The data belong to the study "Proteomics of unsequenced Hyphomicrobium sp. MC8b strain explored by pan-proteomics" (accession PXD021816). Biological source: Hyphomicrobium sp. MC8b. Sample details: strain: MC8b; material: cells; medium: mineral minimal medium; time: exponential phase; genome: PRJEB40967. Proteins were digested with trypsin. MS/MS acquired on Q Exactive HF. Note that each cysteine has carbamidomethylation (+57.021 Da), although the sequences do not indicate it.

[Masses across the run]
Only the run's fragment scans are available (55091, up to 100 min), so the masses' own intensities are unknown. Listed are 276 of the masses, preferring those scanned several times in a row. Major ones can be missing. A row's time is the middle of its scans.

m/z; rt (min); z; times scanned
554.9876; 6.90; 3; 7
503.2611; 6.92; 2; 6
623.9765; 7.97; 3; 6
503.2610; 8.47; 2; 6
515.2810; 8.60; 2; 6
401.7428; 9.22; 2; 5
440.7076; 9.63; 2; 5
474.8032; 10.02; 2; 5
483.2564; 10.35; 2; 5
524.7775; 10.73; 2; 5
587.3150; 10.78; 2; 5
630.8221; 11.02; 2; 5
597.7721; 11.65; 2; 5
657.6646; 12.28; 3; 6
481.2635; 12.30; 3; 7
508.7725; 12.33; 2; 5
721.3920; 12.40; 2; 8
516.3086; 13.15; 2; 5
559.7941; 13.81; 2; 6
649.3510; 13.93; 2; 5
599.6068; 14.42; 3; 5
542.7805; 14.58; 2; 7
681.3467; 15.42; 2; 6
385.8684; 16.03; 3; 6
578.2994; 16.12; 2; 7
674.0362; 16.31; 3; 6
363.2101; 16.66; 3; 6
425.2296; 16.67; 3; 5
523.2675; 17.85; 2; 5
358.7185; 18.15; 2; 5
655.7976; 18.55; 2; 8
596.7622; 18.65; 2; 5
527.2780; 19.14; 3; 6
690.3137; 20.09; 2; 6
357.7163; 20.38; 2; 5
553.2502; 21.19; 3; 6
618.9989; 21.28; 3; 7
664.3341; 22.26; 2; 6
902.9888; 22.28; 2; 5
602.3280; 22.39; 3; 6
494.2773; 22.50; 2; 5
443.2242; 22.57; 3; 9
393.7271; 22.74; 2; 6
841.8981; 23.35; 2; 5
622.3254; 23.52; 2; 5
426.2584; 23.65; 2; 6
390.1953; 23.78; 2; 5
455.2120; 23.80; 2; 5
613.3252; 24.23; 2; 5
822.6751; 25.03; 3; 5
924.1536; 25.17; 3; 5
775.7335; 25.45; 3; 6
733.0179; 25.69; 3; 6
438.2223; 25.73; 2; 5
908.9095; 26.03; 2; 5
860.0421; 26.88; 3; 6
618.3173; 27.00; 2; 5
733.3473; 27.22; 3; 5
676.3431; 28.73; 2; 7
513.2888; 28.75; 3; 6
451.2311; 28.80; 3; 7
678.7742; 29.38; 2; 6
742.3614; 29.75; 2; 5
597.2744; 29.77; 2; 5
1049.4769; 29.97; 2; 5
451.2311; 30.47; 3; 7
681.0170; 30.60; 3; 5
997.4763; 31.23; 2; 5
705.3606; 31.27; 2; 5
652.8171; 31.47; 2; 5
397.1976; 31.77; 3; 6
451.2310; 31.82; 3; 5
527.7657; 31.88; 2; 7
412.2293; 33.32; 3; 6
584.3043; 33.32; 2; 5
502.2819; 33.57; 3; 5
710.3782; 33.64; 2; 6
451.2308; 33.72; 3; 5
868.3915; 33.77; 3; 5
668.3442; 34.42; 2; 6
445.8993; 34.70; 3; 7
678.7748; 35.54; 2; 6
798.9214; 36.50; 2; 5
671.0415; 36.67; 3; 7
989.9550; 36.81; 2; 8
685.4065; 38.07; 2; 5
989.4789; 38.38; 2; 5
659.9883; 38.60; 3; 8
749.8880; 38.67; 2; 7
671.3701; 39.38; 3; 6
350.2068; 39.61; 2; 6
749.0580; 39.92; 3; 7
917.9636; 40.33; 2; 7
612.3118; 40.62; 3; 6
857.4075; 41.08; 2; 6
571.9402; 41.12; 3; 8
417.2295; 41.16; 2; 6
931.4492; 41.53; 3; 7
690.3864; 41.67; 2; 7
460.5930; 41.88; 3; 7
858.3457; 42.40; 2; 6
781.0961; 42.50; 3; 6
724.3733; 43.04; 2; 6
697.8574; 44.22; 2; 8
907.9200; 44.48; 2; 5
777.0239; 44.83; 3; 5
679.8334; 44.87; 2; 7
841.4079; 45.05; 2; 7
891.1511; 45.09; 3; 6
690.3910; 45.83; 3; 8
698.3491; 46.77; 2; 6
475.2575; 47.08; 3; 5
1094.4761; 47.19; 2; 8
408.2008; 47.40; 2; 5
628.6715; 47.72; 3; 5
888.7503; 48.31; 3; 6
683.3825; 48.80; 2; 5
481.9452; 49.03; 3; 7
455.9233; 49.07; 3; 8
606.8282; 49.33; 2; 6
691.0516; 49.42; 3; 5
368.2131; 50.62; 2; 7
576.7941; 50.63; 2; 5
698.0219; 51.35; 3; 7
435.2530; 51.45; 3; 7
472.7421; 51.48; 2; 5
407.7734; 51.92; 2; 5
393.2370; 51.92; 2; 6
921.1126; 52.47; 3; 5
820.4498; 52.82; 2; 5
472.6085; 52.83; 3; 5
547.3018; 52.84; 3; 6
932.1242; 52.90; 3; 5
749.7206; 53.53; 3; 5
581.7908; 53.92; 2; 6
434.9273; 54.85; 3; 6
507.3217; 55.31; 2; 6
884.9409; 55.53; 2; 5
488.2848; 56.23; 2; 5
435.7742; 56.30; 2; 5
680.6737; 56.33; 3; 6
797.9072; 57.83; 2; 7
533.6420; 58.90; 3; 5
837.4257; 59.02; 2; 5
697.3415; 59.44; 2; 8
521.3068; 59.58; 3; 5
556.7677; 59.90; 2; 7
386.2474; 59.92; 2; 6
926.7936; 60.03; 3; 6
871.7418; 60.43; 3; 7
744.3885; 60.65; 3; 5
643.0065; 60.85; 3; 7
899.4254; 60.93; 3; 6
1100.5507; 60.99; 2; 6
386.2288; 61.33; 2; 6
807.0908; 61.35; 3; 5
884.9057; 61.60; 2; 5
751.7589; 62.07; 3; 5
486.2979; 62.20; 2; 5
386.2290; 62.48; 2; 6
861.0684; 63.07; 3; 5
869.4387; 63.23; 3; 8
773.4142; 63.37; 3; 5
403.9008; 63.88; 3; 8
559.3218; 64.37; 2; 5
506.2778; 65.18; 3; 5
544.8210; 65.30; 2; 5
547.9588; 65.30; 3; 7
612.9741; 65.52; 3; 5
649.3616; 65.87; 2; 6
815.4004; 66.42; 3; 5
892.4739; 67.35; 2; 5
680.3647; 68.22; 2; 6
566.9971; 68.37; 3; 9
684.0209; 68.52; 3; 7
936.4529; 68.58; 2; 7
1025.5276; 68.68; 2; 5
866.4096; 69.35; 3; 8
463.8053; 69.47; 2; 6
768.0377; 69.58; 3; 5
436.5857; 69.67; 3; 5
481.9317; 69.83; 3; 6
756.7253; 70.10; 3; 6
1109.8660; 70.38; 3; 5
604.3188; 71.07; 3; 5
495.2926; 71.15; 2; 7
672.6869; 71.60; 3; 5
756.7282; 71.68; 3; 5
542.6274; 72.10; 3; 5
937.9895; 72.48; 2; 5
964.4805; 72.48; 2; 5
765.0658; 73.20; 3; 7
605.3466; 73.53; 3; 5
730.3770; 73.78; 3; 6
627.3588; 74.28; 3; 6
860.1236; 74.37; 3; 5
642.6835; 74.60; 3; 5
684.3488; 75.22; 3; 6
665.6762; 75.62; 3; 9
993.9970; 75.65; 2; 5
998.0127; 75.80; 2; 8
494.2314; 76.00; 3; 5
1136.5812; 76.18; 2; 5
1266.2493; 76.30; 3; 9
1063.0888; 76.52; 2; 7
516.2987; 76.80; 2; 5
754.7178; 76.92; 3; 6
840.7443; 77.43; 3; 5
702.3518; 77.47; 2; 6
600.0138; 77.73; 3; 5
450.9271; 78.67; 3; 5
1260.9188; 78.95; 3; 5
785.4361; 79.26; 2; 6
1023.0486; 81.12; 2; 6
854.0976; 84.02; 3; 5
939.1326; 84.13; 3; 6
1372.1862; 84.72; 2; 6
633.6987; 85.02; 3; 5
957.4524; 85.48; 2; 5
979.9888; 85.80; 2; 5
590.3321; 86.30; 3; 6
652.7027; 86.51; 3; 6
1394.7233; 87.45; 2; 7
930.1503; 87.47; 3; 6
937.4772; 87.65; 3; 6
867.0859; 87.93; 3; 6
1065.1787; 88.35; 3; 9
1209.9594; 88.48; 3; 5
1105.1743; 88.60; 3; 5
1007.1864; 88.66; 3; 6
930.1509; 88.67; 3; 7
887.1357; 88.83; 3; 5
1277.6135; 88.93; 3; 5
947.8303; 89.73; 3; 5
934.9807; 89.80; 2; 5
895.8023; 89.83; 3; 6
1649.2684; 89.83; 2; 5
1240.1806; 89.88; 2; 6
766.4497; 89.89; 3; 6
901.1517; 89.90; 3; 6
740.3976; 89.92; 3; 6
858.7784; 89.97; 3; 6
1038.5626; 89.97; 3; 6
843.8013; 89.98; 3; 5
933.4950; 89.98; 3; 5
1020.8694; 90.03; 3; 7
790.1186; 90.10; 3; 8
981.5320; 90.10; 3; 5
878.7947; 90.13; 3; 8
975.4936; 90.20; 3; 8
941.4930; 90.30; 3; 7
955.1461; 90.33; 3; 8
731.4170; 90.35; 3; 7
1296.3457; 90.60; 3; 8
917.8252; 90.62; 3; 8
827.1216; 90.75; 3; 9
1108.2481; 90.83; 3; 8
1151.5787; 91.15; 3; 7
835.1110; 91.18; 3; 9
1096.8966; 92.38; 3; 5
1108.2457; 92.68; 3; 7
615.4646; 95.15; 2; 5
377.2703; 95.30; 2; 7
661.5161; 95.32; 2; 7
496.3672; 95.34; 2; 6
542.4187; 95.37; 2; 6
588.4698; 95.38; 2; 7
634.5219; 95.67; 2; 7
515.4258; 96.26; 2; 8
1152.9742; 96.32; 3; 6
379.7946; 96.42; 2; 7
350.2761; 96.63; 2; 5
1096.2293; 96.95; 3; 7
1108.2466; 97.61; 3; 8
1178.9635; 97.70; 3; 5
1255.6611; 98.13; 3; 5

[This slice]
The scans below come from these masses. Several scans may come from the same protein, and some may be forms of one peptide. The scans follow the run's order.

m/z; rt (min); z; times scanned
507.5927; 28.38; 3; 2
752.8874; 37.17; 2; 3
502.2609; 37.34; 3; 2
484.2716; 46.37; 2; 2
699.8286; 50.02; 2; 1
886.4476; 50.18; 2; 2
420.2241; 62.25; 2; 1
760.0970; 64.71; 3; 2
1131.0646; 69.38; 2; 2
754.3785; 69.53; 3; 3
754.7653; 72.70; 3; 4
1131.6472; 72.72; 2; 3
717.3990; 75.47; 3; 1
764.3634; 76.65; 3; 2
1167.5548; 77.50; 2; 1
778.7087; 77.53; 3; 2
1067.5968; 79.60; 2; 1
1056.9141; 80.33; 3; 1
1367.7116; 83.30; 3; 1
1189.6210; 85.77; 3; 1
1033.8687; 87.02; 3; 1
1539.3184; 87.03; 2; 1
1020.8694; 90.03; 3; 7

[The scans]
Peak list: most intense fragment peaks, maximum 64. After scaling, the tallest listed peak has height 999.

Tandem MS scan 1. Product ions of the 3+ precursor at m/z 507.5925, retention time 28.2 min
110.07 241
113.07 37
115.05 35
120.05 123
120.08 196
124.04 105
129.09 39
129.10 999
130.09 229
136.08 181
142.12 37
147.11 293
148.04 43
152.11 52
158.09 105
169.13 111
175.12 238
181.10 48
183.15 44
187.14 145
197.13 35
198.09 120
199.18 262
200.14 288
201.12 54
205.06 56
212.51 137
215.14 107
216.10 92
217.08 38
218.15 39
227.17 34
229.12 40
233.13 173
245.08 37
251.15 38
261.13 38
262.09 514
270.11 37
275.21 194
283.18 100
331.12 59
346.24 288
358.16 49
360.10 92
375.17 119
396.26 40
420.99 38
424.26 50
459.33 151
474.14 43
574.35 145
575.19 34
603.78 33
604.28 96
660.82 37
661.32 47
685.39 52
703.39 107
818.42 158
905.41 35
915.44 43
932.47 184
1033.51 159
Matched peaks: y1 +K = 147.11, y2 +K = 275.21, y3 +A = 346.24, y4 +I = 459.33, y5 +D = 574.35, y6 +E = 703.39, y7 +D = 818.42, y8 +N = 932.47, y9 +T = 1033.51, b2 +GG = 115.05, b3 +M(ox) = 262.09, b4 +I = 375.17, y1-H2O = 129.10, y1-NH3 = 130.09, y6-H2O = 685.39, y8-NH3 = 915.44, b3-CH4SO = 198.09, b5-CH4SO = 424.26, int. TND = 331.12, int. EDI = 358.16, int. DED = 360.10, int. NDED = 474.14
Top hit: GGM(ox)ILTNDEDIAKK
P(correct): 0.99
Could also be: n/a
Source protein: a variant or close relative of Serine hydroxymethyltransferase (glyA, N0BCL8, Hyphomicrobium denitrificans)

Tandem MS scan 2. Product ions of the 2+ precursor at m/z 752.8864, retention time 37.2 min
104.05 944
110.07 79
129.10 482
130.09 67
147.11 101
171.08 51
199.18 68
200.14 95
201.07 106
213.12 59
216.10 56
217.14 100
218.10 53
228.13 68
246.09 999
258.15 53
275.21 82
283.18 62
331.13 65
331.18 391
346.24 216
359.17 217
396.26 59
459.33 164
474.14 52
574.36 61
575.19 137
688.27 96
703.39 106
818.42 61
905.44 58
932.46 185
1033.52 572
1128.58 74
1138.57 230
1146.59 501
Compared with scan 1, the neutral mass is about 16.00 Da lighter. Shared peaks include that scan's y2, y3, y4, y5, y6, y7, y8 and y9. Moved by the same mass: that scan's b3 to 246.09, b4 to 359.17.
Matched peaks: y1 +K = 147.11, y2 +K = 275.21, y3 +A = 346.24, y4 +I = 459.33, y5 +D = 574.36, y6 +E = 703.39, y7 +D = 818.42, y8 +N = 932.46, y9 +T = 1033.52, y10 +L = 1146.59, b3 +GGM = 246.09, b4 +I = 359.17, y1-H2O = 129.10, y1-NH3 = 130.09, y10-H2O = 1128.58, a3 = 218.10, a4 = 331.18, int. AK = 200.14, int. TN = 216.10, int. NDED = 474.14, imm M = 104.05
Top hit: GGMILTNDEDIAKK
P(correct): 0.99
Could also be: n/a
Source protein: a variant or close relative of Serine hydroxymethyltransferase (glyA, N0BCL8, Hyphomicrobium denitrificans)

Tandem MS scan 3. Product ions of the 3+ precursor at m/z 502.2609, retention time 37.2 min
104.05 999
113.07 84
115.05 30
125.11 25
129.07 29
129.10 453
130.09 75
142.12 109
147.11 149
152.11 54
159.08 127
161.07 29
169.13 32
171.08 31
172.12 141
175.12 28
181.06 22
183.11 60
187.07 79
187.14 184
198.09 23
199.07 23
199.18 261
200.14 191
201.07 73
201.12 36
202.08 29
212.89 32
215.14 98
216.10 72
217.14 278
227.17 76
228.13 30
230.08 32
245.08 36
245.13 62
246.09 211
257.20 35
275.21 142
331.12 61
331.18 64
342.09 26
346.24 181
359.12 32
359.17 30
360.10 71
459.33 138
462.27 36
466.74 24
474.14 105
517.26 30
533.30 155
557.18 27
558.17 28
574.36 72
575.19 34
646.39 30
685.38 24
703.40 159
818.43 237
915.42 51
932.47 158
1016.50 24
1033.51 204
The same neutral mass as scan 2, in a different charge state and at about the same time. Recurring here: scan 2's y2, y3, y4, y5, y6, y7, y8 and y9.
Matched peaks: y1 +K = 147.11, y2 +K = 275.21, y3 +A = 346.24, y4 +I = 459.33, y5 +D = 574.36, y6 +E = 703.40, y7 +D = 818.43, y8 +N = 932.47, y8 2+ = 466.74, y9 +T = 1033.51, y9 2+ = 517.26, b2 +GG = 115.05, b3 +M = 246.09, b4 +I = 359.17, y1-H2O = 129.10, y1-NH3 = 130.09, y2-H2O = 257.20, y6-H2O = 685.38, y9-NH3 = 1016.50, a4 = 331.18, int. LT-CO = 187.14, int. TN-H2O = 198.09, int. IL-CO = 199.18, int. AK = 200.14, int. ND-CO = 202.08, int. LT = 215.14, int. TN = 216.10, int. MI-CO = 217.14, int. IL = 227.17, int. ND = 230.08, int. DE = 245.08, int. MI = 245.13, int. TND = 331.12, int. DED-H2O = 342.09, int. NDE = 359.12, int. DED = 360.10, int. NDED = 474.14, imm M = 104.05
Top hit: GGMILTNDEDIAKK
P(correct): 0.99
Could also be: n/a
Source protein: a variant or close relative of Serine hydroxymethyltransferase (glyA, N0BCL8, Hyphomicrobium denitrificans)

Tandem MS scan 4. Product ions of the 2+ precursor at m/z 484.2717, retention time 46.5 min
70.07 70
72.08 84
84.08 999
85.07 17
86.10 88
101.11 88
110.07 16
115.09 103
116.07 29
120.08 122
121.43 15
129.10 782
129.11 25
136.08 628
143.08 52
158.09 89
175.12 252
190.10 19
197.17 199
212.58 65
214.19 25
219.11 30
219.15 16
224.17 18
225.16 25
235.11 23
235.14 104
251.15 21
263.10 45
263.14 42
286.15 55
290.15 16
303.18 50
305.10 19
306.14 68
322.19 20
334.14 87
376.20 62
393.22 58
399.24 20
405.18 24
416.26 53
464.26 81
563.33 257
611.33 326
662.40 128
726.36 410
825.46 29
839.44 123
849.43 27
Matched peaks: y1 +R = 175.12, y2 +F = 322.19, y3 +A = 393.22, y4 +A = 464.26, y5 +F = 611.33, y6 +D = 726.36, y7 +I = 839.44, y1-NH3 = 158.09, y3-NH3 = 376.20, b2-H2O = 224.17, b2-NH3 = 225.16, a1 = 101.11, a2 = 214.19, int. DFA = 334.14, int. DFAA = 405.18, imm K-NH3 = 84.08, imm L/I = 86.10, imm F = 120.08, imm R = 129.11
Top hit: KIDFAAFR
P(correct): 0.99
Could also be: n/a
Source protein: Serine hydroxymethyltransferase (glyA, N0BCL8, Hyphomicrobium denitrificans)

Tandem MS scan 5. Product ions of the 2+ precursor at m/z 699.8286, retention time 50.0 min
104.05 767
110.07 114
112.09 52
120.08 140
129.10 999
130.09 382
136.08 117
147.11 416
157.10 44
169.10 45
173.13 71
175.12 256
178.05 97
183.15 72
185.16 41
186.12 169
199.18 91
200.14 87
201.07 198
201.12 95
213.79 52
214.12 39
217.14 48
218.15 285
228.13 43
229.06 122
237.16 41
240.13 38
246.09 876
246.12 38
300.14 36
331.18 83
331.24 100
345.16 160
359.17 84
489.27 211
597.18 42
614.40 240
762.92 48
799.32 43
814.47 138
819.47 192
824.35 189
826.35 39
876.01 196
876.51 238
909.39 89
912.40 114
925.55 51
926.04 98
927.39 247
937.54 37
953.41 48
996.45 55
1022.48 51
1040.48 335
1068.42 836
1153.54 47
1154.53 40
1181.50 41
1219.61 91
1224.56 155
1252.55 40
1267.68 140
Relative to scan 2, the neutral mass is about 106.12 Da lighter. The peaks in common include scan 2's b3, b4 and y1. Moved by the same mass: scan 2's y8 to 826.35 (y7 here), y9 to 927.39 (y8 here), y10 to 1040.48 (y9 here).
Matched peaks: y1 +K = 147.11, y2 +A = 218.15, y3 +I = 331.24, y7 = 826.35, y8 +T = 927.39, y9 +L = 1040.48, b3 +GGM = 246.09, b4 +I = 359.17, b8 = 824.35, b9 +E = 953.41, b10 +D = 1068.42, b11 +I = 1181.50, b12 +A = 1252.55, y1-H2O = 129.10, y1-NH3 = 130.09, y2-H2O = 200.14, y2-NH3 = 201.12, y8-H2O = 909.39, y9-H2O = 1022.48, a4 = 331.18, a12 = 1224.56, imm M = 104.05
Top hit: GGMILTNDEDIAK with a sodium ion in place of a proton (+21.982 Da); the site is not settled
P(correct): 0.90
Could also be: n/a
Source protein: a variant or close relative of Serine hydroxymethyltransferase (glyA, N0BCL8, Hyphomicrobium denitrificans)

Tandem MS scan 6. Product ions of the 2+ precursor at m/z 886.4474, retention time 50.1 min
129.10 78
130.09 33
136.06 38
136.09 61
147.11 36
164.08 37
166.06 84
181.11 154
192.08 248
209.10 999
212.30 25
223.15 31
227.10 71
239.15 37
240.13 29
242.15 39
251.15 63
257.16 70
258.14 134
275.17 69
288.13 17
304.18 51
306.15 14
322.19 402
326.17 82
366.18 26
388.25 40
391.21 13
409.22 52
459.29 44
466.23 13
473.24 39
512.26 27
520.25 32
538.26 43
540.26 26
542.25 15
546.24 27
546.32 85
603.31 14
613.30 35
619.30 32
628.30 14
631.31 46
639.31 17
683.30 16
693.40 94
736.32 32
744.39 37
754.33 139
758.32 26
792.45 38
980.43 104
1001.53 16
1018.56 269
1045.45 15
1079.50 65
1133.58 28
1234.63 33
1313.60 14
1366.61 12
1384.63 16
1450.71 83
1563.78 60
Matched peaks: y1 +K = 147.11, y2 +Q = 275.17, y3 +I = 388.25, y4 +A = 459.29, y5 +S = 546.32, y6 +F = 693.40, y14 = 1563.78, b2 +AH = 209.10, b10 = 1079.50, b10 2+ = 540.26, b12 +FS = 1313.60, b13 +A = 1384.63, y1-H2O = 129.10, y1-NH3 = 130.09, y2-H2O = 257.16, y2-NH3 = 258.14, b13-H2O = 1366.61, a2 = 181.11, int. PE = 227.10, int. IQ = 242.15, int. FSA-H2O = 288.13, int. FSA = 306.15
Top hit: AHVSETDPEIFSAIQK
P(correct): 0.90
Could also be: n/a
Source protein: Serine hydroxymethyltransferase (glyA, N0BCL8, Hyphomicrobium denitrificans)

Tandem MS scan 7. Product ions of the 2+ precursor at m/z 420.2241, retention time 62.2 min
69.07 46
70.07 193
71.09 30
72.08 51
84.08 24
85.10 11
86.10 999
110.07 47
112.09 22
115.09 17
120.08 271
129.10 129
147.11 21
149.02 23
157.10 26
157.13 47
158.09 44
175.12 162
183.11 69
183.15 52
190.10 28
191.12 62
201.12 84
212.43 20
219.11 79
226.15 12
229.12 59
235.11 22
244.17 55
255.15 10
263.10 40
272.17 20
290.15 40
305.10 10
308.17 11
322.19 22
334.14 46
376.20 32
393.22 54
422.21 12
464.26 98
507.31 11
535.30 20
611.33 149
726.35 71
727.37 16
Relative to scan 4, this peptide measures about 128.10 Da lighter. Recurring here: scan 4's y1, y2, y3, y4, y5 and y6.
Matched peaks: y1 +R = 175.12, y2 +F = 322.19, y3 +A = 393.22, y4 +A = 464.26, y5 +F = 611.33, y6 +D = 726.35, b2 +ID = 229.12, y1-NH3 = 158.09, y3-NH3 = 376.20, a2 = 201.12, int. FA-CO = 191.12, int. FA = 219.11, int. DF-CO = 235.11, int. DF = 263.10, int. FAA = 290.15, int. DFA = 334.14, imm L/I = 86.10, imm R-NH3 = 112.09, imm F = 120.08
Top hit: IDFAAFR
P(correct): 0.99
Could also be: n/a
Source protein: Serine hydroxymethyltransferase (glyA, N0BCL8, Hyphomicrobium denitrificans)

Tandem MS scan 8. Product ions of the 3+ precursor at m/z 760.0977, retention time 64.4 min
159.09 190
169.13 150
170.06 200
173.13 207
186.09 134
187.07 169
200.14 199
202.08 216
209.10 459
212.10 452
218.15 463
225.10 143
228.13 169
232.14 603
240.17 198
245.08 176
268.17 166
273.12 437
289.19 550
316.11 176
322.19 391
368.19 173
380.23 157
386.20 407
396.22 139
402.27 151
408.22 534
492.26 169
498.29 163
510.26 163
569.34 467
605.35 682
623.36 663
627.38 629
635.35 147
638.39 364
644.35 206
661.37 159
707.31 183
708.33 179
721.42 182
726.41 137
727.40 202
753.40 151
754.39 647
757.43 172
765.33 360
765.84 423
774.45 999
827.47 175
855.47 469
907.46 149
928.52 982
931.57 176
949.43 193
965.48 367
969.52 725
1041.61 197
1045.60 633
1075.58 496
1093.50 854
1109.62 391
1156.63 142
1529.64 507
Matched peaks: y2 +AK = 218.15, y3 +A = 289.19, y4 +I = 402.27, y6 +HV = 638.39, y9 2+ +PLM(ox) = 498.29, y11 +GG = 1109.62, y21 2+ = 1075.58, b6 = 627.38, b7 +F = 774.45, b9 +PG = 928.52, b10 +I = 1041.61, y2-H2O = 200.14, y9-CH4SO = 931.57, b7-NH3 = 757.43, int. GGP = 212.10, int. PGI = 268.17, int. NSA = 273.12, int. INSA = 386.20, int. PGIQ = 396.22
Top hit: KINSAIFPGIQGGPLM(ox)HVIAAK
P(correct): 0.99
Could also be: n/a
Source protein: Serine hydroxymethyltransferase (glyA, N0BCL8, Hyphomicrobium denitrificans)

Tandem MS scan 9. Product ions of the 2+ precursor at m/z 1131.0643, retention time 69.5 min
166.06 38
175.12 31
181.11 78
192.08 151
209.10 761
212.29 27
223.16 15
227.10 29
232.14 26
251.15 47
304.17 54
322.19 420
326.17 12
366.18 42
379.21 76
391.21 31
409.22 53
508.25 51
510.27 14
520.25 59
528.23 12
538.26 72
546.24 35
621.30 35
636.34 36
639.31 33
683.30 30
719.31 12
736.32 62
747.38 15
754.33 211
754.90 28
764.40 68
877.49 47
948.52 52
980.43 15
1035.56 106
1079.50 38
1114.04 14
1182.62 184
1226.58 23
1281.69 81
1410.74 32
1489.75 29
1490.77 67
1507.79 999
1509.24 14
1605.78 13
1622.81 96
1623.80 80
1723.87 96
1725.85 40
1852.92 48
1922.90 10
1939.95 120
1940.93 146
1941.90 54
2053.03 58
Relative to scan 6, the neutral mass is about 489.23 Da heavier. The peaks in common include that scan's b2 and b10. Moved by the same mass: scan 6's y1 to 636.34 (y5 here), y2 to 764.40 (y6 here), y3 to 877.49 (y7 here), y4 to 948.52 (y8 here), y5 to 1035.56 (y9 here).
Matched peaks: y1 +R = 175.12, y2 +G = 232.14, y3 +F = 379.21, y4 +E = 508.25, y5 +K = 636.34, y6 +Q = 764.40, y7 +I = 877.49, y8 +A = 948.52, y9 +S = 1035.56, y10 +F = 1182.62, y18 = 2053.03, b2 +AH = 209.10, b10 = 1079.50, b11 +F = 1226.58, y6-NH3 = 747.38, a2 = 181.11
Top hit: AHVSETDPEIFSAIQKEFGR
P(correct): 0.98
Could also be: n/a
Source protein: Serine hydroxymethyltransferase (glyA, N0BCL8, Hyphomicrobium denitrificans)

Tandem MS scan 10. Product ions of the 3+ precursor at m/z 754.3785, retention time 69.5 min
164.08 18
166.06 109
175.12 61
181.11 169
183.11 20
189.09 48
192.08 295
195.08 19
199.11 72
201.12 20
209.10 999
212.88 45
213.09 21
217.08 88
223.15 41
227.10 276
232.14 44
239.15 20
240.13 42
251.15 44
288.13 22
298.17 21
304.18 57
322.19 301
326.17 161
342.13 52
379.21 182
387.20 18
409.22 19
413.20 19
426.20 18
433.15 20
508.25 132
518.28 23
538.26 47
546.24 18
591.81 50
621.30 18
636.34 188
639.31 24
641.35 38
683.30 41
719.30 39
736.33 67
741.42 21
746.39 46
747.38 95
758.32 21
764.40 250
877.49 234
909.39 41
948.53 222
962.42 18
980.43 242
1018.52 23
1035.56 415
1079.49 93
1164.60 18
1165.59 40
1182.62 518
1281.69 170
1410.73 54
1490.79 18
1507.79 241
Same neutral mass as scan 9, at another charge and at about the same time. Recurring here: that scan's y3, y4, y5, y6, y7, y8, y9 and y10.
Matched peaks: y1 +R = 175.12, y2 +G = 232.14, y3 +F = 379.21, y4 +E = 508.25, y5 +K = 636.34, y6 +Q = 764.40, y7 +I = 877.49, y8 +A = 948.53, y9 +S = 1035.56, y9 2+ = 518.28, y10 +F = 1182.62, y10 2+ = 591.81, b2 +AH = 209.10, b10 = 1079.49, y6-H2O = 746.39, y6-NH3 = 747.38, y9-NH3 = 1018.52, y10-H2O = 1164.60, y10-NH3 = 1165.59, a2 = 181.11, int. SE-CO = 189.09, int. PE-CO = 199.11, int. DP = 213.09, int. SE = 217.08, int. PE = 227.10, int. DPE = 342.13, int. SETD = 433.15
Top hit: AHVSETDPEIFSAIQKEFGR
P(correct): 0.99
Could also be: n/a
Source protein: Serine hydroxymethyltransferase (glyA, N0BCL8, Hyphomicrobium denitrificans)

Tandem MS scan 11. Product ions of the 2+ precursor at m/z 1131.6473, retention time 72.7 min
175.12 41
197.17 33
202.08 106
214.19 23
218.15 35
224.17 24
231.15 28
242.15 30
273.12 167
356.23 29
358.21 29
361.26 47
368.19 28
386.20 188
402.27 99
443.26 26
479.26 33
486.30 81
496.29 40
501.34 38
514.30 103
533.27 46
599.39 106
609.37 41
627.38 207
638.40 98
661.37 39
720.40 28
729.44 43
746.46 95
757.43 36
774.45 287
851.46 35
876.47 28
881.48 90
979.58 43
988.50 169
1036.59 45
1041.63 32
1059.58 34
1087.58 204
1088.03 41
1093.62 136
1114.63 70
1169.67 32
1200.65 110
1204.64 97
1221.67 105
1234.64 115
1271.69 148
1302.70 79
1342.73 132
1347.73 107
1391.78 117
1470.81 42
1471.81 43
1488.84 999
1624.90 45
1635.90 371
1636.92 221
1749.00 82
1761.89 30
Compared with scan 8, the neutral mass is about 15.99 Da lighter. The peaks in common include scan 8's b6, b7, b10, y2, y4 and y6. Moved by the same mass: scan 8's y11 to 1093.62.
Matched peaks: y2 +AK = 218.15, y4 +IA = 402.27, y5 +V = 501.34, y6 +H = 638.40, y9 +PLM = 979.58, y10 +G = 1036.59, y11 +G = 1093.62, y12 +Q = 1221.67, y14 +GI = 1391.78, y15 +P = 1488.84, y16 +F = 1635.90, y17 +I = 1749.00, b3 +KIN = 356.23, b4 +S = 443.26, b5 +A = 514.30, b6 +I = 627.38, b7 +F = 774.45, b10 +PGI = 1041.63, b11 +Q = 1169.67, b16 = 1624.90, b17 2+ +H = 881.48, y12-NH3 = 1204.64, y15-NH3 = 1471.81, b2-H2O = 224.17, b5-H2O = 496.29, b6-H2O = 609.37, b7-NH3 = 757.43, a2 = 214.19, a5 = 486.30, a6 = 599.39, a7 = 746.46, int. NS = 202.08, int. IQ = 242.15, int. NSA = 273.12, int. INSA = 386.20
Top hit: KINSAIFPGIQGGPLMHVIAAK
P(correct): 0.99
Could also be: n/a
Source protein: Serine hydroxymethyltransferase (glyA, N0BCL8, Hyphomicrobium denitrificans)

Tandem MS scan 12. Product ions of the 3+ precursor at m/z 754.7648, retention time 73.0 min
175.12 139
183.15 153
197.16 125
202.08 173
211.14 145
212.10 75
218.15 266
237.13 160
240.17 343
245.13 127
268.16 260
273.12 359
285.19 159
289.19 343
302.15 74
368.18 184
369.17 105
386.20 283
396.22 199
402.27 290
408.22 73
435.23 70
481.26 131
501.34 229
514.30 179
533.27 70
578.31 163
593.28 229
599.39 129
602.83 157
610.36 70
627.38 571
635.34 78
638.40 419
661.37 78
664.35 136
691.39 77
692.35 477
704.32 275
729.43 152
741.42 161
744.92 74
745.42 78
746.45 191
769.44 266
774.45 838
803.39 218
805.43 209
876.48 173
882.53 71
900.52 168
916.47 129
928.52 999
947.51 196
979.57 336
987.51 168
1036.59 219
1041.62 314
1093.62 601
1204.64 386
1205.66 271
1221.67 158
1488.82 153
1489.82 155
Same neutral mass as scan 11, at another charge and at about the same time. Recurring here: scan 11's y2, y4, y5, y6, y9, y10, y11 and y12.
Matched peaks: y2 +AK = 218.15, y3 +A = 289.19, y4 +I = 402.27, y5 +V = 501.34, y6 +H = 638.40, y7 +M = 769.44, y8 +L = 882.53, y9 +P = 979.57, y10 +G = 1036.59, y11 +G = 1093.62, y12 +Q = 1221.67, y15 2+ +PGI = 744.92, b5 = 514.30, b6 +I = 627.38, b7 +F = 774.45, b9 +PG = 928.52, b10 +I = 1041.62, y12-NH3 = 1204.64, y12-NH3 2+ = 602.83, b6-NH3 = 610.36, a6 = 599.39, a7 = 746.45, a9 = 900.52, int. PL-CO = 183.15, int. NS = 202.08, int. PL = 211.14, int. GGP = 212.10, int. HV = 237.13, int. FP = 245.13, int. PGI = 268.16, int. NSA = 273.12, int. FPG = 302.15, int. INSA = 386.20, int. PGIQ = 396.22, int. LMHV = 481.26, int. PLMHV = 578.31, int. PLMHVI = 691.39, y15 2+ isotope = 745.42
Top hit: KINSAIFPGIQGGPLMHVIAAK
P(correct): 0.99
Could also be: n/a
Source protein: Serine hydroxymethyltransferase (glyA, N0BCL8, Hyphomicrobium denitrificans)

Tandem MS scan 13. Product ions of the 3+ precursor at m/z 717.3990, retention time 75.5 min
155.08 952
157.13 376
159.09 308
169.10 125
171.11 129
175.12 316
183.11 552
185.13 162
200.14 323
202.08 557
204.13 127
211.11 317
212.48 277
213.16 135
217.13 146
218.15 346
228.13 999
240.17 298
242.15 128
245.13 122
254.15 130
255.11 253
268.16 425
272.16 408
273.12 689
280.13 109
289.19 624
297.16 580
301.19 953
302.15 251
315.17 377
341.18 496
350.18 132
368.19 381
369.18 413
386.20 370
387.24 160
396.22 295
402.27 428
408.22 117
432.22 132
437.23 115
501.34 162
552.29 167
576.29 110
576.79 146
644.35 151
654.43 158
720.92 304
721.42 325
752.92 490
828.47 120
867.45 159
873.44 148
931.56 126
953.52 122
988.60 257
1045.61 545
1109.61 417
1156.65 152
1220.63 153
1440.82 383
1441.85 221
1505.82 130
Against scan 8, this peptide measures about 128.10 Da lighter. Recurring here: that scan's y2, y3, y4 and y11.
Matched peaks: y2 +AK = 218.15, y3 +A = 289.19, y4 +I = 402.27, y5 +V = 501.34, y11 = 1109.61, y15 2+ = 752.92, b2 +IN = 228.13, b3 +S = 315.17, b4 +A = 386.20, y3-NH3 = 272.16, y11-CH4SO = 1045.61, y12-NH3 = 1220.63, y15-CH4SO 2+ = 720.92, y19-NH3 2+ = 953.52, b2-NH3 = 211.11, b3-H2O = 297.16, b4-H2O = 368.19, b4-NH3 = 369.18, a2 = 200.14, int. NSA-H2O = 255.11, int. PGI = 268.16, int. NSA = 273.12, int. FPG = 302.15, int. PGIQ = 396.22, y15-CH4SO 2+ isotope = 721.42
Top hit: INSAIFPGIQGGPLM(ox)HVIAAK
P(correct): 0.90
Could also be: n/a
Source protein: Serine hydroxymethyltransferase (glyA, N0BCL8, Hyphomicrobium denitrificans)

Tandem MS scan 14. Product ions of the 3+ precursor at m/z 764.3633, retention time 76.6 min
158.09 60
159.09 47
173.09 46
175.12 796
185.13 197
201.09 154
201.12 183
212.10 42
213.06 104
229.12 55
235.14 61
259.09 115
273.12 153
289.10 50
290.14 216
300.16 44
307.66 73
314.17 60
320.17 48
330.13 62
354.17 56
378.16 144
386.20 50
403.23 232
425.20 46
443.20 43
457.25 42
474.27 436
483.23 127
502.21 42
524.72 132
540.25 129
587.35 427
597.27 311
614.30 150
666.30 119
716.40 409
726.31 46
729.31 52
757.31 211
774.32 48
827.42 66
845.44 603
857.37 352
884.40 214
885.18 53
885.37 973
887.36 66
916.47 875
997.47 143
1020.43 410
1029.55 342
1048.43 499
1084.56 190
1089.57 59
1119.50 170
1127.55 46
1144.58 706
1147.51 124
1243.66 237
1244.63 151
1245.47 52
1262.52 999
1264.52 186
Matched peaks: y1 +R = 175.12, y2 +D = 290.14, y3 +I = 403.23, y4 +A = 474.27, y5 +L = 587.35, y6 +Q(deam) = 716.40, y7 +E = 845.44, y8 +A = 916.47, y9 +I = 1029.55, y10 +D = 1144.58, y11 +V = 1243.66, b2 +RY = 320.17, b3 +Y = 483.23, b4 +G = 540.25, b5 +G = 597.27, b6 +C = 757.31, b7 +Q = 885.37, b8 +Y = 1048.43, b8 2+ = 524.72, b9 +V = 1147.51, b10 +D = 1262.52, y1-NH3 = 158.09, y2-NH3 = 273.12, y3-NH3 = 386.20, y4-NH3 = 457.25, y7-H2O = 827.42, y10-NH3 = 1127.55, a7 = 857.37, a8 = 1020.43, int. AE-CO = 173.09, int. IA = 185.13, int. AE = 201.09, int. DI-CO = 201.12, int. DI = 229.12, int. EQ(deam) = 259.09, int. CQ = 289.10, int. IAE = 314.17, int. AEQ(deam) = 330.13, int. YVD = 378.16
Top hit: RYYGGCQYVDIAEQ(deam)LAIDR
P(correct): 0.99
Could also be: n/a
Source protein: a variant or close relative of Serine hydroxymethyltransferase (glyA, N0BCL8, Hyphomicrobium denitrificans)

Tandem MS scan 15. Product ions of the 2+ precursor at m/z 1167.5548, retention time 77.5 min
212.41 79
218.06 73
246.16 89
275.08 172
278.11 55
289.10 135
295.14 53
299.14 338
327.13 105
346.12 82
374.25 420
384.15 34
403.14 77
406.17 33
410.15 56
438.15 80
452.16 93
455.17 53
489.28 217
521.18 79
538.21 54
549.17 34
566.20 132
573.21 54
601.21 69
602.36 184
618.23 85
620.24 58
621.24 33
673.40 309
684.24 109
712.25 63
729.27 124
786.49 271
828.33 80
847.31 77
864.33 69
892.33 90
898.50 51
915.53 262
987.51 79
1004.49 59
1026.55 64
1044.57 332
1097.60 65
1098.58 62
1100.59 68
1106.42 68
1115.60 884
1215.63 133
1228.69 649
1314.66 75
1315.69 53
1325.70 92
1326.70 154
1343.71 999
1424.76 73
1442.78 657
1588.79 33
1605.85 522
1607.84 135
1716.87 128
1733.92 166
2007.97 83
Matched peaks: y3 +RAK = 374.25, y4 +D = 489.28, y5 +I = 602.36, y6 +A = 673.40, y7 +L = 786.49, y8 +Q(deam) = 915.53, y9 +E = 1044.57, y10 +A = 1115.60, y11 +I = 1228.69, y12 +D = 1343.71, y13 +V = 1442.78, y14 +Y = 1605.85, y15 +Q = 1733.92, y18 +GGC = 2007.97, y18 2+ = 1004.49, b2 +YY = 327.13, b3 +G = 384.15, b6 +GCQ = 729.27, b7 +Y = 892.33, b9 +VD = 1106.42, y8-NH3 = 898.50, y9-H2O = 1026.55, y10-H2O = 1097.60, y10-NH3 = 1098.58, y12-H2O = 1325.70, y12-NH3 = 1326.70, y13-H2O = 1424.76, y15-NH3 = 1716.87, b6-NH3 = 712.25, a2 = 299.14, a7 = 864.33, int. GC = 218.06, int. GGC = 275.08, int. YGG = 278.11, int. CQ = 289.10, int. GCQ = 346.12, int. GGCQ = 403.14, int. YGGC = 438.15, int. CQY = 452.16
Top hit: YYGGCQYVDIAEQ(deam)LAIDRAK
P(correct): 0.99
Could also be: n/a
Source protein: a variant or close relative of Serine hydroxymethyltransferase (glyA, N0BCL8, Hyphomicrobium denitrificans)

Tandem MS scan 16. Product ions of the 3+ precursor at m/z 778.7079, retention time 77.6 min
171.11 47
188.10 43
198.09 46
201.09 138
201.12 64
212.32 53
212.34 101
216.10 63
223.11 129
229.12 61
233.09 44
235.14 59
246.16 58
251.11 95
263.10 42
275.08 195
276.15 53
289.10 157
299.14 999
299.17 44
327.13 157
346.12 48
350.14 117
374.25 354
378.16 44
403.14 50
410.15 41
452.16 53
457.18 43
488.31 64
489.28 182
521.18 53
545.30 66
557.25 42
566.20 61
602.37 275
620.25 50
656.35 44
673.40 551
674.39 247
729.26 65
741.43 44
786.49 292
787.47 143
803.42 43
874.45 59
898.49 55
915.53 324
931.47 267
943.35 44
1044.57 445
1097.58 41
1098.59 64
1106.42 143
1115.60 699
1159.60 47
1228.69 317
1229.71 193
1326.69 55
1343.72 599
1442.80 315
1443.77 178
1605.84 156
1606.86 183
The same neutral mass as scan 15, in a different charge state and at about the same time. Shared peaks include scan 15's y7, y8, y9, y10, y11, y12, y13 and y14.
Matched peaks: y3 +RAK = 374.25, y4 +D = 489.28, y5 +I = 602.37, y6 +A = 673.40, y7 +L = 786.49, y8 +Q(deam) = 915.53, y9 +E = 1044.57, y10 +A = 1115.60, y11 +I = 1228.69, y12 +D = 1343.72, y13 +V = 1442.80, y14 +Y = 1605.84, y14 2+ = 803.42, b2 +YY = 327.13, b6 = 729.26, b9 +YVD = 1106.42, y2-NH3 = 201.12, y8-NH3 = 898.49, y10-H2O = 1097.58, y10-NH3 = 1098.59, y12-NH3 = 1326.69, a2 = 299.14, int. AE = 201.09, int. DI = 229.12, int. GGC = 275.08, int. CQ = 289.10, int. GCQ = 346.12, int. YVD = 378.16, int. GGCQ = 403.14, int. CQY = 452.16
Top hit: YYGGCQYVDIAEQ(deam)LAIDRAK
P(correct): 0.90
Could also be: n/a
Source protein: a variant or close relative of Serine hydroxymethyltransferase (glyA, N0BCL8, Hyphomicrobium denitrificans)

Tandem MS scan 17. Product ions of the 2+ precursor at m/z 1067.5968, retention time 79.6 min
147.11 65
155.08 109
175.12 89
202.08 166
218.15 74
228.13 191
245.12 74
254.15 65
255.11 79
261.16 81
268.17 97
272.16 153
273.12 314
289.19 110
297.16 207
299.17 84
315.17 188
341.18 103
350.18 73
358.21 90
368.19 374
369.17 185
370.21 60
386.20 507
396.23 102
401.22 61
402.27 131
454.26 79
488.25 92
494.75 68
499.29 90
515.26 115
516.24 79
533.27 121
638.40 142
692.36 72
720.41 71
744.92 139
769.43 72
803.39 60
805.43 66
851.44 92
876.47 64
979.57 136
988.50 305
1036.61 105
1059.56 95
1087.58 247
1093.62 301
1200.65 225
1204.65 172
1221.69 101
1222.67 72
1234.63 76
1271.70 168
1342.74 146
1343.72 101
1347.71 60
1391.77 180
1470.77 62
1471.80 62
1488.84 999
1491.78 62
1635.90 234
Relative to scan 13, this peptide measures about 16.00 Da lighter. Shared peaks include that scan's b2, b3, b4, y2, y3 and y4. Moved by the same mass, divided by the ion's charge: scan 13's y11 to 1093.62, y15 2+ to 744.92.
Matched peaks: y1 +K = 147.11, y2 +A = 218.15, y3 +A = 289.19, y4 +I = 402.27, y6 +HV = 638.40, y7 +M = 769.43, y9 +PL = 979.57, y10 +G = 1036.61, y11 +G = 1093.62, y12 +Q = 1221.69, y14 +GI = 1391.77, y15 +P = 1488.84, y15 2+ = 744.92, y16 +F = 1635.90, b2 +IN = 228.13, b3 +S = 315.17, b4 +A = 386.20, b5 +I = 499.29, y3-NH3 = 272.16, y12-NH3 = 1204.65, y15-NH3 = 1471.80, b3-H2O = 297.16, b4-H2O = 368.19, b4-NH3 = 369.17, a4 = 358.21, int. PG = 155.08, int. NS = 202.08, int. NSA-H2O = 255.11, int. IF = 261.16, int. PGI = 268.17, int. NSA = 273.12, int. GIQ = 299.17, int. PGIQ = 396.23
Top hit: INSAIFPGIQGGPLMHVIAAK
P(correct): 0.99
Could also be: n/a
Source protein: Serine hydroxymethyltransferase (glyA, N0BCL8, Hyphomicrobium denitrificans)

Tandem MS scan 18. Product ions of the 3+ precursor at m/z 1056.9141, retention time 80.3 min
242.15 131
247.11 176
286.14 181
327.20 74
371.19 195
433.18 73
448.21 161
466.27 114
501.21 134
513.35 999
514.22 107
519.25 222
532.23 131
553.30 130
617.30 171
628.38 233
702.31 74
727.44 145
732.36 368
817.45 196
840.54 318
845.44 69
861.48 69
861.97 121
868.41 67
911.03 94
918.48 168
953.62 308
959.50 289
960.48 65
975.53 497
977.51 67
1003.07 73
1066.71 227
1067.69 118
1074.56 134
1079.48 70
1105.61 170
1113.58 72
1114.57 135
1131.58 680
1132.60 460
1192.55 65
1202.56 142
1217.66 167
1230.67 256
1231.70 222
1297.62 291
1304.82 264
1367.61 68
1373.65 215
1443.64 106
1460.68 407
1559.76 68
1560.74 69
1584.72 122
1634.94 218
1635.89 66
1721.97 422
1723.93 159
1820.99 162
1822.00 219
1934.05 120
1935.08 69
Matched peaks: y4 = 513.35, y5 +D = 628.38, y6 +V = 727.44, y7 +L = 840.54, y8 +I = 953.62, y9 +L = 1066.71, y11 +TH = 1304.82, y15 = 1634.94, y16 +S = 1721.97, y16 2+ = 861.48, y17 +V = 1820.99, y17 2+ = 911.03, y19 2+ +AL = 1003.07, b3 +ALG = 242.15, b4 +E = 371.19, b6 +VM(ox) = 617.30, y23-NH3 2+ = 1217.66, b6-CH4SO = 553.30, int. GEV = 286.14, int. GEVM(ox) = 433.18, y16 2+ isotope = 861.97, y17 isotope = 1822.00
Top hit: ALGEVM(ox)VQNGFALVSGGTDTHLILVDLRPK picked at isotope +2
P(correct): 0.75
Could also be: ALGEVM(ox)VQN(deam)GFALVSGGTDTHLILVDLRPK picked at isotope +1 0.10
The extra dalton could be deamidation or an isotope peak.
Source protein: Serine hydroxymethyltransferase (glyA, N0BCL8, Hyphomicrobium denitrificans)

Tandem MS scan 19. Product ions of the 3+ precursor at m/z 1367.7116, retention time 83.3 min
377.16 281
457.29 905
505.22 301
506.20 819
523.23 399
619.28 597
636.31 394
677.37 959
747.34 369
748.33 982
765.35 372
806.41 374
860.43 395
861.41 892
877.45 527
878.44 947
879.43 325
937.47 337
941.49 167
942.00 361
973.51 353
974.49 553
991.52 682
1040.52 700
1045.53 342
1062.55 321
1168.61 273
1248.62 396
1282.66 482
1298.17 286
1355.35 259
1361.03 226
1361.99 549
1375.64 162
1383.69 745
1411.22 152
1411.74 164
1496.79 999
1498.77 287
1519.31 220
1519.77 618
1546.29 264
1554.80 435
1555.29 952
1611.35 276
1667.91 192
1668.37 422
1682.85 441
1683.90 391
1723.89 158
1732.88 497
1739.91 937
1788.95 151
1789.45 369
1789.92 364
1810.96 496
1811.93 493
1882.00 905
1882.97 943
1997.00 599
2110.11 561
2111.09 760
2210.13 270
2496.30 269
Matched peaks: y4 = 457.29, y6 +GY = 677.37, y7 +E = 806.41, y8 +A = 877.45, y9 +Y = 1040.52, y10 +K = 1168.61, y11 +N = 1282.66, y12 +T = 1383.69, y13 +L = 1496.79, y16 +GSV = 1739.91, y17 +A = 1810.96, y18 +A = 1882.00, y18 2+ = 941.49, y19 +D = 1997.00, y20 +L = 2110.11, y24 = 2496.30, y24 2+ = 1248.62, y25 2+ +V = 1298.17, y27 2+ +NI = 1411.74, y29 2+ +SE = 1519.77, y30 2+ +A = 1555.29, y32 2+ +LI = 1668.37, y33 2+ +E = 1732.88, y34 2+ +I = 1789.45, b4 = 523.23, b5 +I = 636.31, b6 +E = 765.35, b7 +L = 878.44, b8 +I = 991.52, b9 +A = 1062.55, y30-H2O 2+ = 1546.29, y33-H2O 2+ = 1723.89, b3-NH3 = 377.16, b4-H2O = 505.22, b4-NH3 = 506.20, b5-NH3 = 619.28, b6-H2O = 747.34, b6-NH3 = 748.33, b7-H2O = 860.43, b7-NH3 = 861.41, b8-H2O = 973.51, b8-NH3 = 974.49, b9-NH3 = 1045.53, b12-NH3 = 1375.64, b17-H2O 2+ = 937.47
Top hit: QQHEIELIASENIVSQ(deam)AVLDAAGSVLTNKYAEGYPGKR picked at isotope +1
P(correct): 0.40
Could also be: QQHEIELIASENIVSQAVLDAAGSVLTNKYAEGYPGKR picked at isotope +2 0.40; QQHEIELIASEN(deam)IVSQAVLDAAGSVLTNKYAEGYPGKR picked at isotope +1 0.10
The extra dalton could be deamidation or an isotope peak.
Source protein: Serine hydroxymethyltransferase (glyA, N0BCL8, Hyphomicrobium denitrificans)

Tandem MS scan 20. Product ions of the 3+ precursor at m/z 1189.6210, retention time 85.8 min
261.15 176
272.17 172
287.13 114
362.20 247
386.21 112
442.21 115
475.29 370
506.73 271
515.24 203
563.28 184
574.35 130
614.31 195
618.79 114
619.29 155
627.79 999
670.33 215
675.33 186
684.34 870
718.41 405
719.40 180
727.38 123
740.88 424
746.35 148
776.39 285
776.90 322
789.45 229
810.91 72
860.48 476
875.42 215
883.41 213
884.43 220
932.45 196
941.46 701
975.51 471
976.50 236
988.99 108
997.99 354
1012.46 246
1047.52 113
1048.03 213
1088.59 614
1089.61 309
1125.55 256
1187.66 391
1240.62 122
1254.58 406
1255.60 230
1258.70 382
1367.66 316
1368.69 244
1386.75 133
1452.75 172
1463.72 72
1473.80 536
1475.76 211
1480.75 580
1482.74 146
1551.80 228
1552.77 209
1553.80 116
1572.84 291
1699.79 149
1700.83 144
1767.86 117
Matched peaks: y2 +NK = 261.15, y3 +T = 362.20, y4 +L = 475.29, y5 +V = 574.35, y7 +GS = 718.41, y8 +A = 789.45, y9 +A = 860.48, y10 +D = 975.51, y11 +L = 1088.59, y12 +V = 1187.66, y13 +A = 1258.70, y14 +Q = 1386.75, y15 +S = 1473.80, y16 +V = 1572.84, b6 = 746.35, b7 +H = 883.41, b7 2+ = 442.21, b8 +E = 1012.46, b8 2+ = 506.73, b9 +I = 1125.55, b9 2+ = 563.28, b10 +E = 1254.58, b10 2+ = 627.79, b11 +L = 1367.66, b11 2+ = 684.34, b12 +I = 1480.75, b12 2+ = 740.88, b13 +A = 1551.80, b13 2+ = 776.39, b15 +SE = 1767.86, b15 2+ = 884.43, b16 2+ +N = 941.46, b17 2+ +I = 997.99, b18 2+ +V = 1047.52, b10-H2O 2+ = 618.79, b10-NH3 2+ = 619.29, b11-H2O 2+ = 675.33, b12-NH3 = 1463.72, b14-H2O 2+ = 810.91, b15-H2O 2+ = 875.42, b16-H2O 2+ = 932.45, b17-H2O 2+ = 988.99, a12 = 1452.75, int. SQA = 287.13, int. VSQA = 386.21, b13 2+ isotope = 776.90, b18 2+ isotope = 1048.03
Top hit: EFGRQQHEIELIASENIVSQAVLDAAGSVLTNK
P(correct): 0.99
Could also be: n/a
Source protein: Serine hydroxymethyltransferase (glyA, N0BCL8, Hyphomicrobium denitrificans)

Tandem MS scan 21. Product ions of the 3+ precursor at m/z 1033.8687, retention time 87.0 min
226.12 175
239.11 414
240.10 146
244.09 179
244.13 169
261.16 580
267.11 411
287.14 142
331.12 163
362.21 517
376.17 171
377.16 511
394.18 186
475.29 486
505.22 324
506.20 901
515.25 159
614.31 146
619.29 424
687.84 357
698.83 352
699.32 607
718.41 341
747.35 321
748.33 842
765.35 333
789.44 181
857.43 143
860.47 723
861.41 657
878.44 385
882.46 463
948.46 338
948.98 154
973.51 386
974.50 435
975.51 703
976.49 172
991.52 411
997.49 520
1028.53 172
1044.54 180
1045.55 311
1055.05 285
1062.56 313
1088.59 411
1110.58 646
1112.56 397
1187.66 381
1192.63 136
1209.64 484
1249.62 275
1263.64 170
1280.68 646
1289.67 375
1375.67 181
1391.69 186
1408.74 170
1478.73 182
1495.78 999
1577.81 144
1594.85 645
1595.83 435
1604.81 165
Compared with scan 20, the neutral mass is about 467.26 Da lighter. Recurring here: that scan's y2, y3, y4, y7 and y8.
Matched peaks: y2 +NK = 261.16, y3 +T = 362.21, y4 +L = 475.29, y7 +GSV = 718.41, y8 +A = 789.44, y10 +D(na)A = 997.49, y11 +L = 1110.58, y12 +V = 1209.64, y13 +A = 1280.68, y14 +Q = 1408.74, y15 +S = 1495.78, y16 +V = 1594.85, y21 2+ = 1055.05, b3 +QQH = 394.18, b6 +EIE = 765.35, b7 +L = 878.44, b8 +I = 991.52, b9 +A = 1062.56, b14 = 1604.81, b24 2+ = 1263.64, y2-NH3 = 244.13, y12-NH3 = 1192.63, y15-NH3 = 1478.73, y16-NH3 = 1577.81, b2-H2O = 239.11, b2-NH3 = 240.10, b3-H2O = 376.17, b3-NH3 = 377.16, b4-H2O = 505.22, b4-NH3 = 506.20, b5-NH3 = 619.29, b6-H2O = 747.35, b6-NH3 = 748.33, b7-NH3 = 861.41, b8-H2O = 973.51, b8-NH3 = 974.50, b9-H2O = 1044.54, b9-NH3 = 1045.55, b12-H2O 2+ = 687.84, int. EN = 244.09, int. HE = 267.11, int. SQA = 287.14, int. SEN = 331.12
Top hit: QQHEIELIASENIVSQAVLDAAGSVLTNK, carrying a sodium ion in place of a proton (+21.982 Da) at an undetermined site
P(correct): 0.90
Could also be: n/a
Source protein: Serine hydroxymethyltransferase (glyA, N0BCL8, Hyphomicrobium denitrificans)

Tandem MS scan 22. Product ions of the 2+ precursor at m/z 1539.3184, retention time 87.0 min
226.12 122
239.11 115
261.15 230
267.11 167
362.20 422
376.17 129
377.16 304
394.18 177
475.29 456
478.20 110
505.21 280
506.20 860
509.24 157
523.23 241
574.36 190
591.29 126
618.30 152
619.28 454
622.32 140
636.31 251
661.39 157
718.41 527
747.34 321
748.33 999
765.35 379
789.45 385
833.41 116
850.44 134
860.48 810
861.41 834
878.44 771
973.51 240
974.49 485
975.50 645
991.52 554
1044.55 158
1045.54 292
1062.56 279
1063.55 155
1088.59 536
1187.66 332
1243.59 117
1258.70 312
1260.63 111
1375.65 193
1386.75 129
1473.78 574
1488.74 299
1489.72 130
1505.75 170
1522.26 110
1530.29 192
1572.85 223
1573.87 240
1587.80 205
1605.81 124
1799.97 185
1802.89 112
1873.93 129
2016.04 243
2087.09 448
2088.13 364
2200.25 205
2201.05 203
Compared with scan 21, the neutral mass is about 21.96 Da lighter. Recurring here: that scan's b7, b8, b9, y2, y3, y4, y7 and y8. Shifted by that mass: scan 21's y11 to 1088.59, y12 to 1187.66, y13 to 1258.70, y14 to 1386.75, y15 to 1473.78.
Matched peaks: y2 +NK = 261.15, y3 +T = 362.20, y4 +L = 475.29, y5 +V = 574.36, y6 +S = 661.39, y7 +G = 718.41, y8 +A = 789.45, y9 +A = 860.48, y10 +D = 975.50, y11 +L = 1088.59, y12 +V = 1187.66, y13 +A = 1258.70, y14 +Q = 1386.75, y15 +S = 1473.78, y16 +V = 1572.85, y18 +NI = 1799.97, y20 +SE = 2016.04, y21 +A = 2087.09, b3 +QQH = 394.18, b4 +E = 523.23, b5 +I = 636.31, b6 +E = 765.35, b7 +L = 878.44, b8 +I = 991.52, b9 +A = 1062.56, b13 = 1505.75, b2-H2O = 239.11, b3-H2O = 376.17, b3-NH3 = 377.16, b4-H2O = 505.21, b4-NH3 = 506.20, b5-H2O = 618.30, b5-NH3 = 619.28, b6-H2O = 747.34, b6-NH3 = 748.33, b7-NH3 = 861.41, b8-H2O = 973.51, b8-NH3 = 974.49, b9-H2O = 1044.55, b9-NH3 = 1045.54, b11-H2O = 1260.63, b12-NH3 = 1375.65, b13-NH3 = 1488.74, b14-NH3 = 1587.80, b16-NH3 = 1802.89, b17-NH3 = 1873.93, a7 = 850.44, prec-H2O 2+ = 1530.29, int. HE = 267.11, int. HEIE = 509.24, y16 isotope = 1573.87
Top hit: QQHEIELIASENIVSQAVLDAAGSVLTNK
P(correct): 0.90
Could also be: n/a
Source protein: Serine hydroxymethyltransferase (glyA, N0BCL8, Hyphomicrobium denitrificans)

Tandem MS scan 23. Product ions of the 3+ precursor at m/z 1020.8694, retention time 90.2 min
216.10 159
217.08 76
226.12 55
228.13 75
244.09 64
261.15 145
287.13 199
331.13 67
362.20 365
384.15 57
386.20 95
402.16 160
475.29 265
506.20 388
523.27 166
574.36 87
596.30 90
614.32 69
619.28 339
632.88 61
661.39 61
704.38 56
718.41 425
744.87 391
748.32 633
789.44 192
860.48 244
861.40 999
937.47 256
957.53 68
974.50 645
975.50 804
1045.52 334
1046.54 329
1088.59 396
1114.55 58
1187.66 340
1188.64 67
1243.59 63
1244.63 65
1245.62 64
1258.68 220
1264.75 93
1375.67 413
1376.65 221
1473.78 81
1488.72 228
Against scan 22, the neutral mass is about 17.04 Da lighter. Recurring here: scan 22's y7, y8, y9, y10, y11, y12, y13 and y15. Shifted by that mass: that scan's b4 to 506.20, b5 to 619.28, b6 to 748.32, b7 to 861.40, b8 to 974.50.
Matched peaks: y2 +NK = 261.15, y3 +T = 362.20, y4 +L = 475.29, y5 +V = 574.36, y6 +S = 661.39, y7 +G = 718.41, y8 +A = 789.44, y9 +A = 860.48, y10 +D = 975.50, y11 +L = 1088.59, y12 +V = 1187.66, y13 +A = 1258.68, y15 +SQ = 1473.78, b4 = 506.20, b5 +I = 619.28, b6 +E = 748.32, b7 +L = 861.40, b8 +I = 974.50, b9 +A = 1045.52, b9 2+ = 523.27, b12 +SEN = 1375.67, b13 +I = 1488.72, b13 2+ = 744.87, b17 2+ = 937.47, b10-H2O = 1114.55, b11-H2O = 1243.59, int. SQ = 216.10, int. SE = 217.08, int. NI = 228.13, int. EN = 244.09, int. SQA = 287.13, int. SEN = 331.13, int. VSQA = 386.20, int. ASEN = 402.16
Top hit: (pyro)-QQHEIELIASENIVSQAVLDAAGSVLTNK
P(correct): 0.99
Could also be: n/a
Source protein: Serine hydroxymethyltransferase (glyA, N0BCL8, Hyphomicrobium denitrificans)

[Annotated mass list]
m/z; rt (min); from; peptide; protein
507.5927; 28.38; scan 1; GGM(ox)ILTNDEDIAKK; a variant or close relative of glyA
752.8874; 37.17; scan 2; GGMILTNDEDIAKK; a variant or close relative of glyA
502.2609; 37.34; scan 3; GGMILTNDEDIAKK; a variant or close relative of glyA
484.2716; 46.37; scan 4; KIDFAAFR; glyA
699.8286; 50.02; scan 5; GGMILTNDEDIAK with a sodium ion in place of a proton (+21.982 Da); the site is not settled; a variant or close relative of glyA
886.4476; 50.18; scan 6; AHVSETDPEIFSAIQK; glyA
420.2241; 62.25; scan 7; IDFAAFR; glyA
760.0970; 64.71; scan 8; KINSAIFPGIQGGPLM(ox)HVIAAK; glyA
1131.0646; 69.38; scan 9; AHVSETDPEIFSAIQKEFGR; glyA
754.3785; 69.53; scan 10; AHVSETDPEIFSAIQKEFGR; glyA
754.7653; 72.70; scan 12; KINSAIFPGIQGGPLMHVIAAK; glyA
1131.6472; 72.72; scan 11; KINSAIFPGIQGGPLMHVIAAK; glyA
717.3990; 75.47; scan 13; INSAIFPGIQGGPLM(ox)HVIAAK; glyA
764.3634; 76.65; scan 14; RYYGGCQYVDIAEQ(deam)LAIDR; a variant or close relative of glyA
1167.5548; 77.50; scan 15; YYGGCQYVDIAEQ(deam)LAIDRAK; a variant or close relative of glyA
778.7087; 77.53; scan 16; YYGGCQYVDIAEQ(deam)LAIDRAK; a variant or close relative of glyA
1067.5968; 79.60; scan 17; INSAIFPGIQGGPLMHVIAAK; glyA
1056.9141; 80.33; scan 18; ALGEVM(ox)VQNGFALVSGGTDTHLILVDLRPK picked at isotope +2 (uncertain); glyA
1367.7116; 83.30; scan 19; QQHEIELIASENIVSQ(deam)AVLDAAGSVLTNKYAEGYPGKR picked at isotope +1 (uncertain); glyA
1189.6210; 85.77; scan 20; EFGRQQHEIELIASENIVSQAVLDAAGSVLTNK; glyA
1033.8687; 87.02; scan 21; QQHEIELIASENIVSQAVLDAAGSVLTNK plus a sodium ion in place of a proton (+21.982 Da), site not determined; glyA
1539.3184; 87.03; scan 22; QQHEIELIASENIVSQAVLDAAGSVLTNK; glyA
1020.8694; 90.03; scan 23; (pyro)-QQHEIELIASENIVSQAVLDAAGSVLTNK; glyA

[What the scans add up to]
- Scans 1, 2, 3, 4, 5, 6, 7, 8, 9, 10, 11, 12, 13, 14, 15, 16, 17, 18, 19, 20, 21, 22 and 23: 14 peptides of Serine hydroxymethyltransferase (glyA, N0BCL8, Hyphomicrobium denitrificans) or of its close relatives.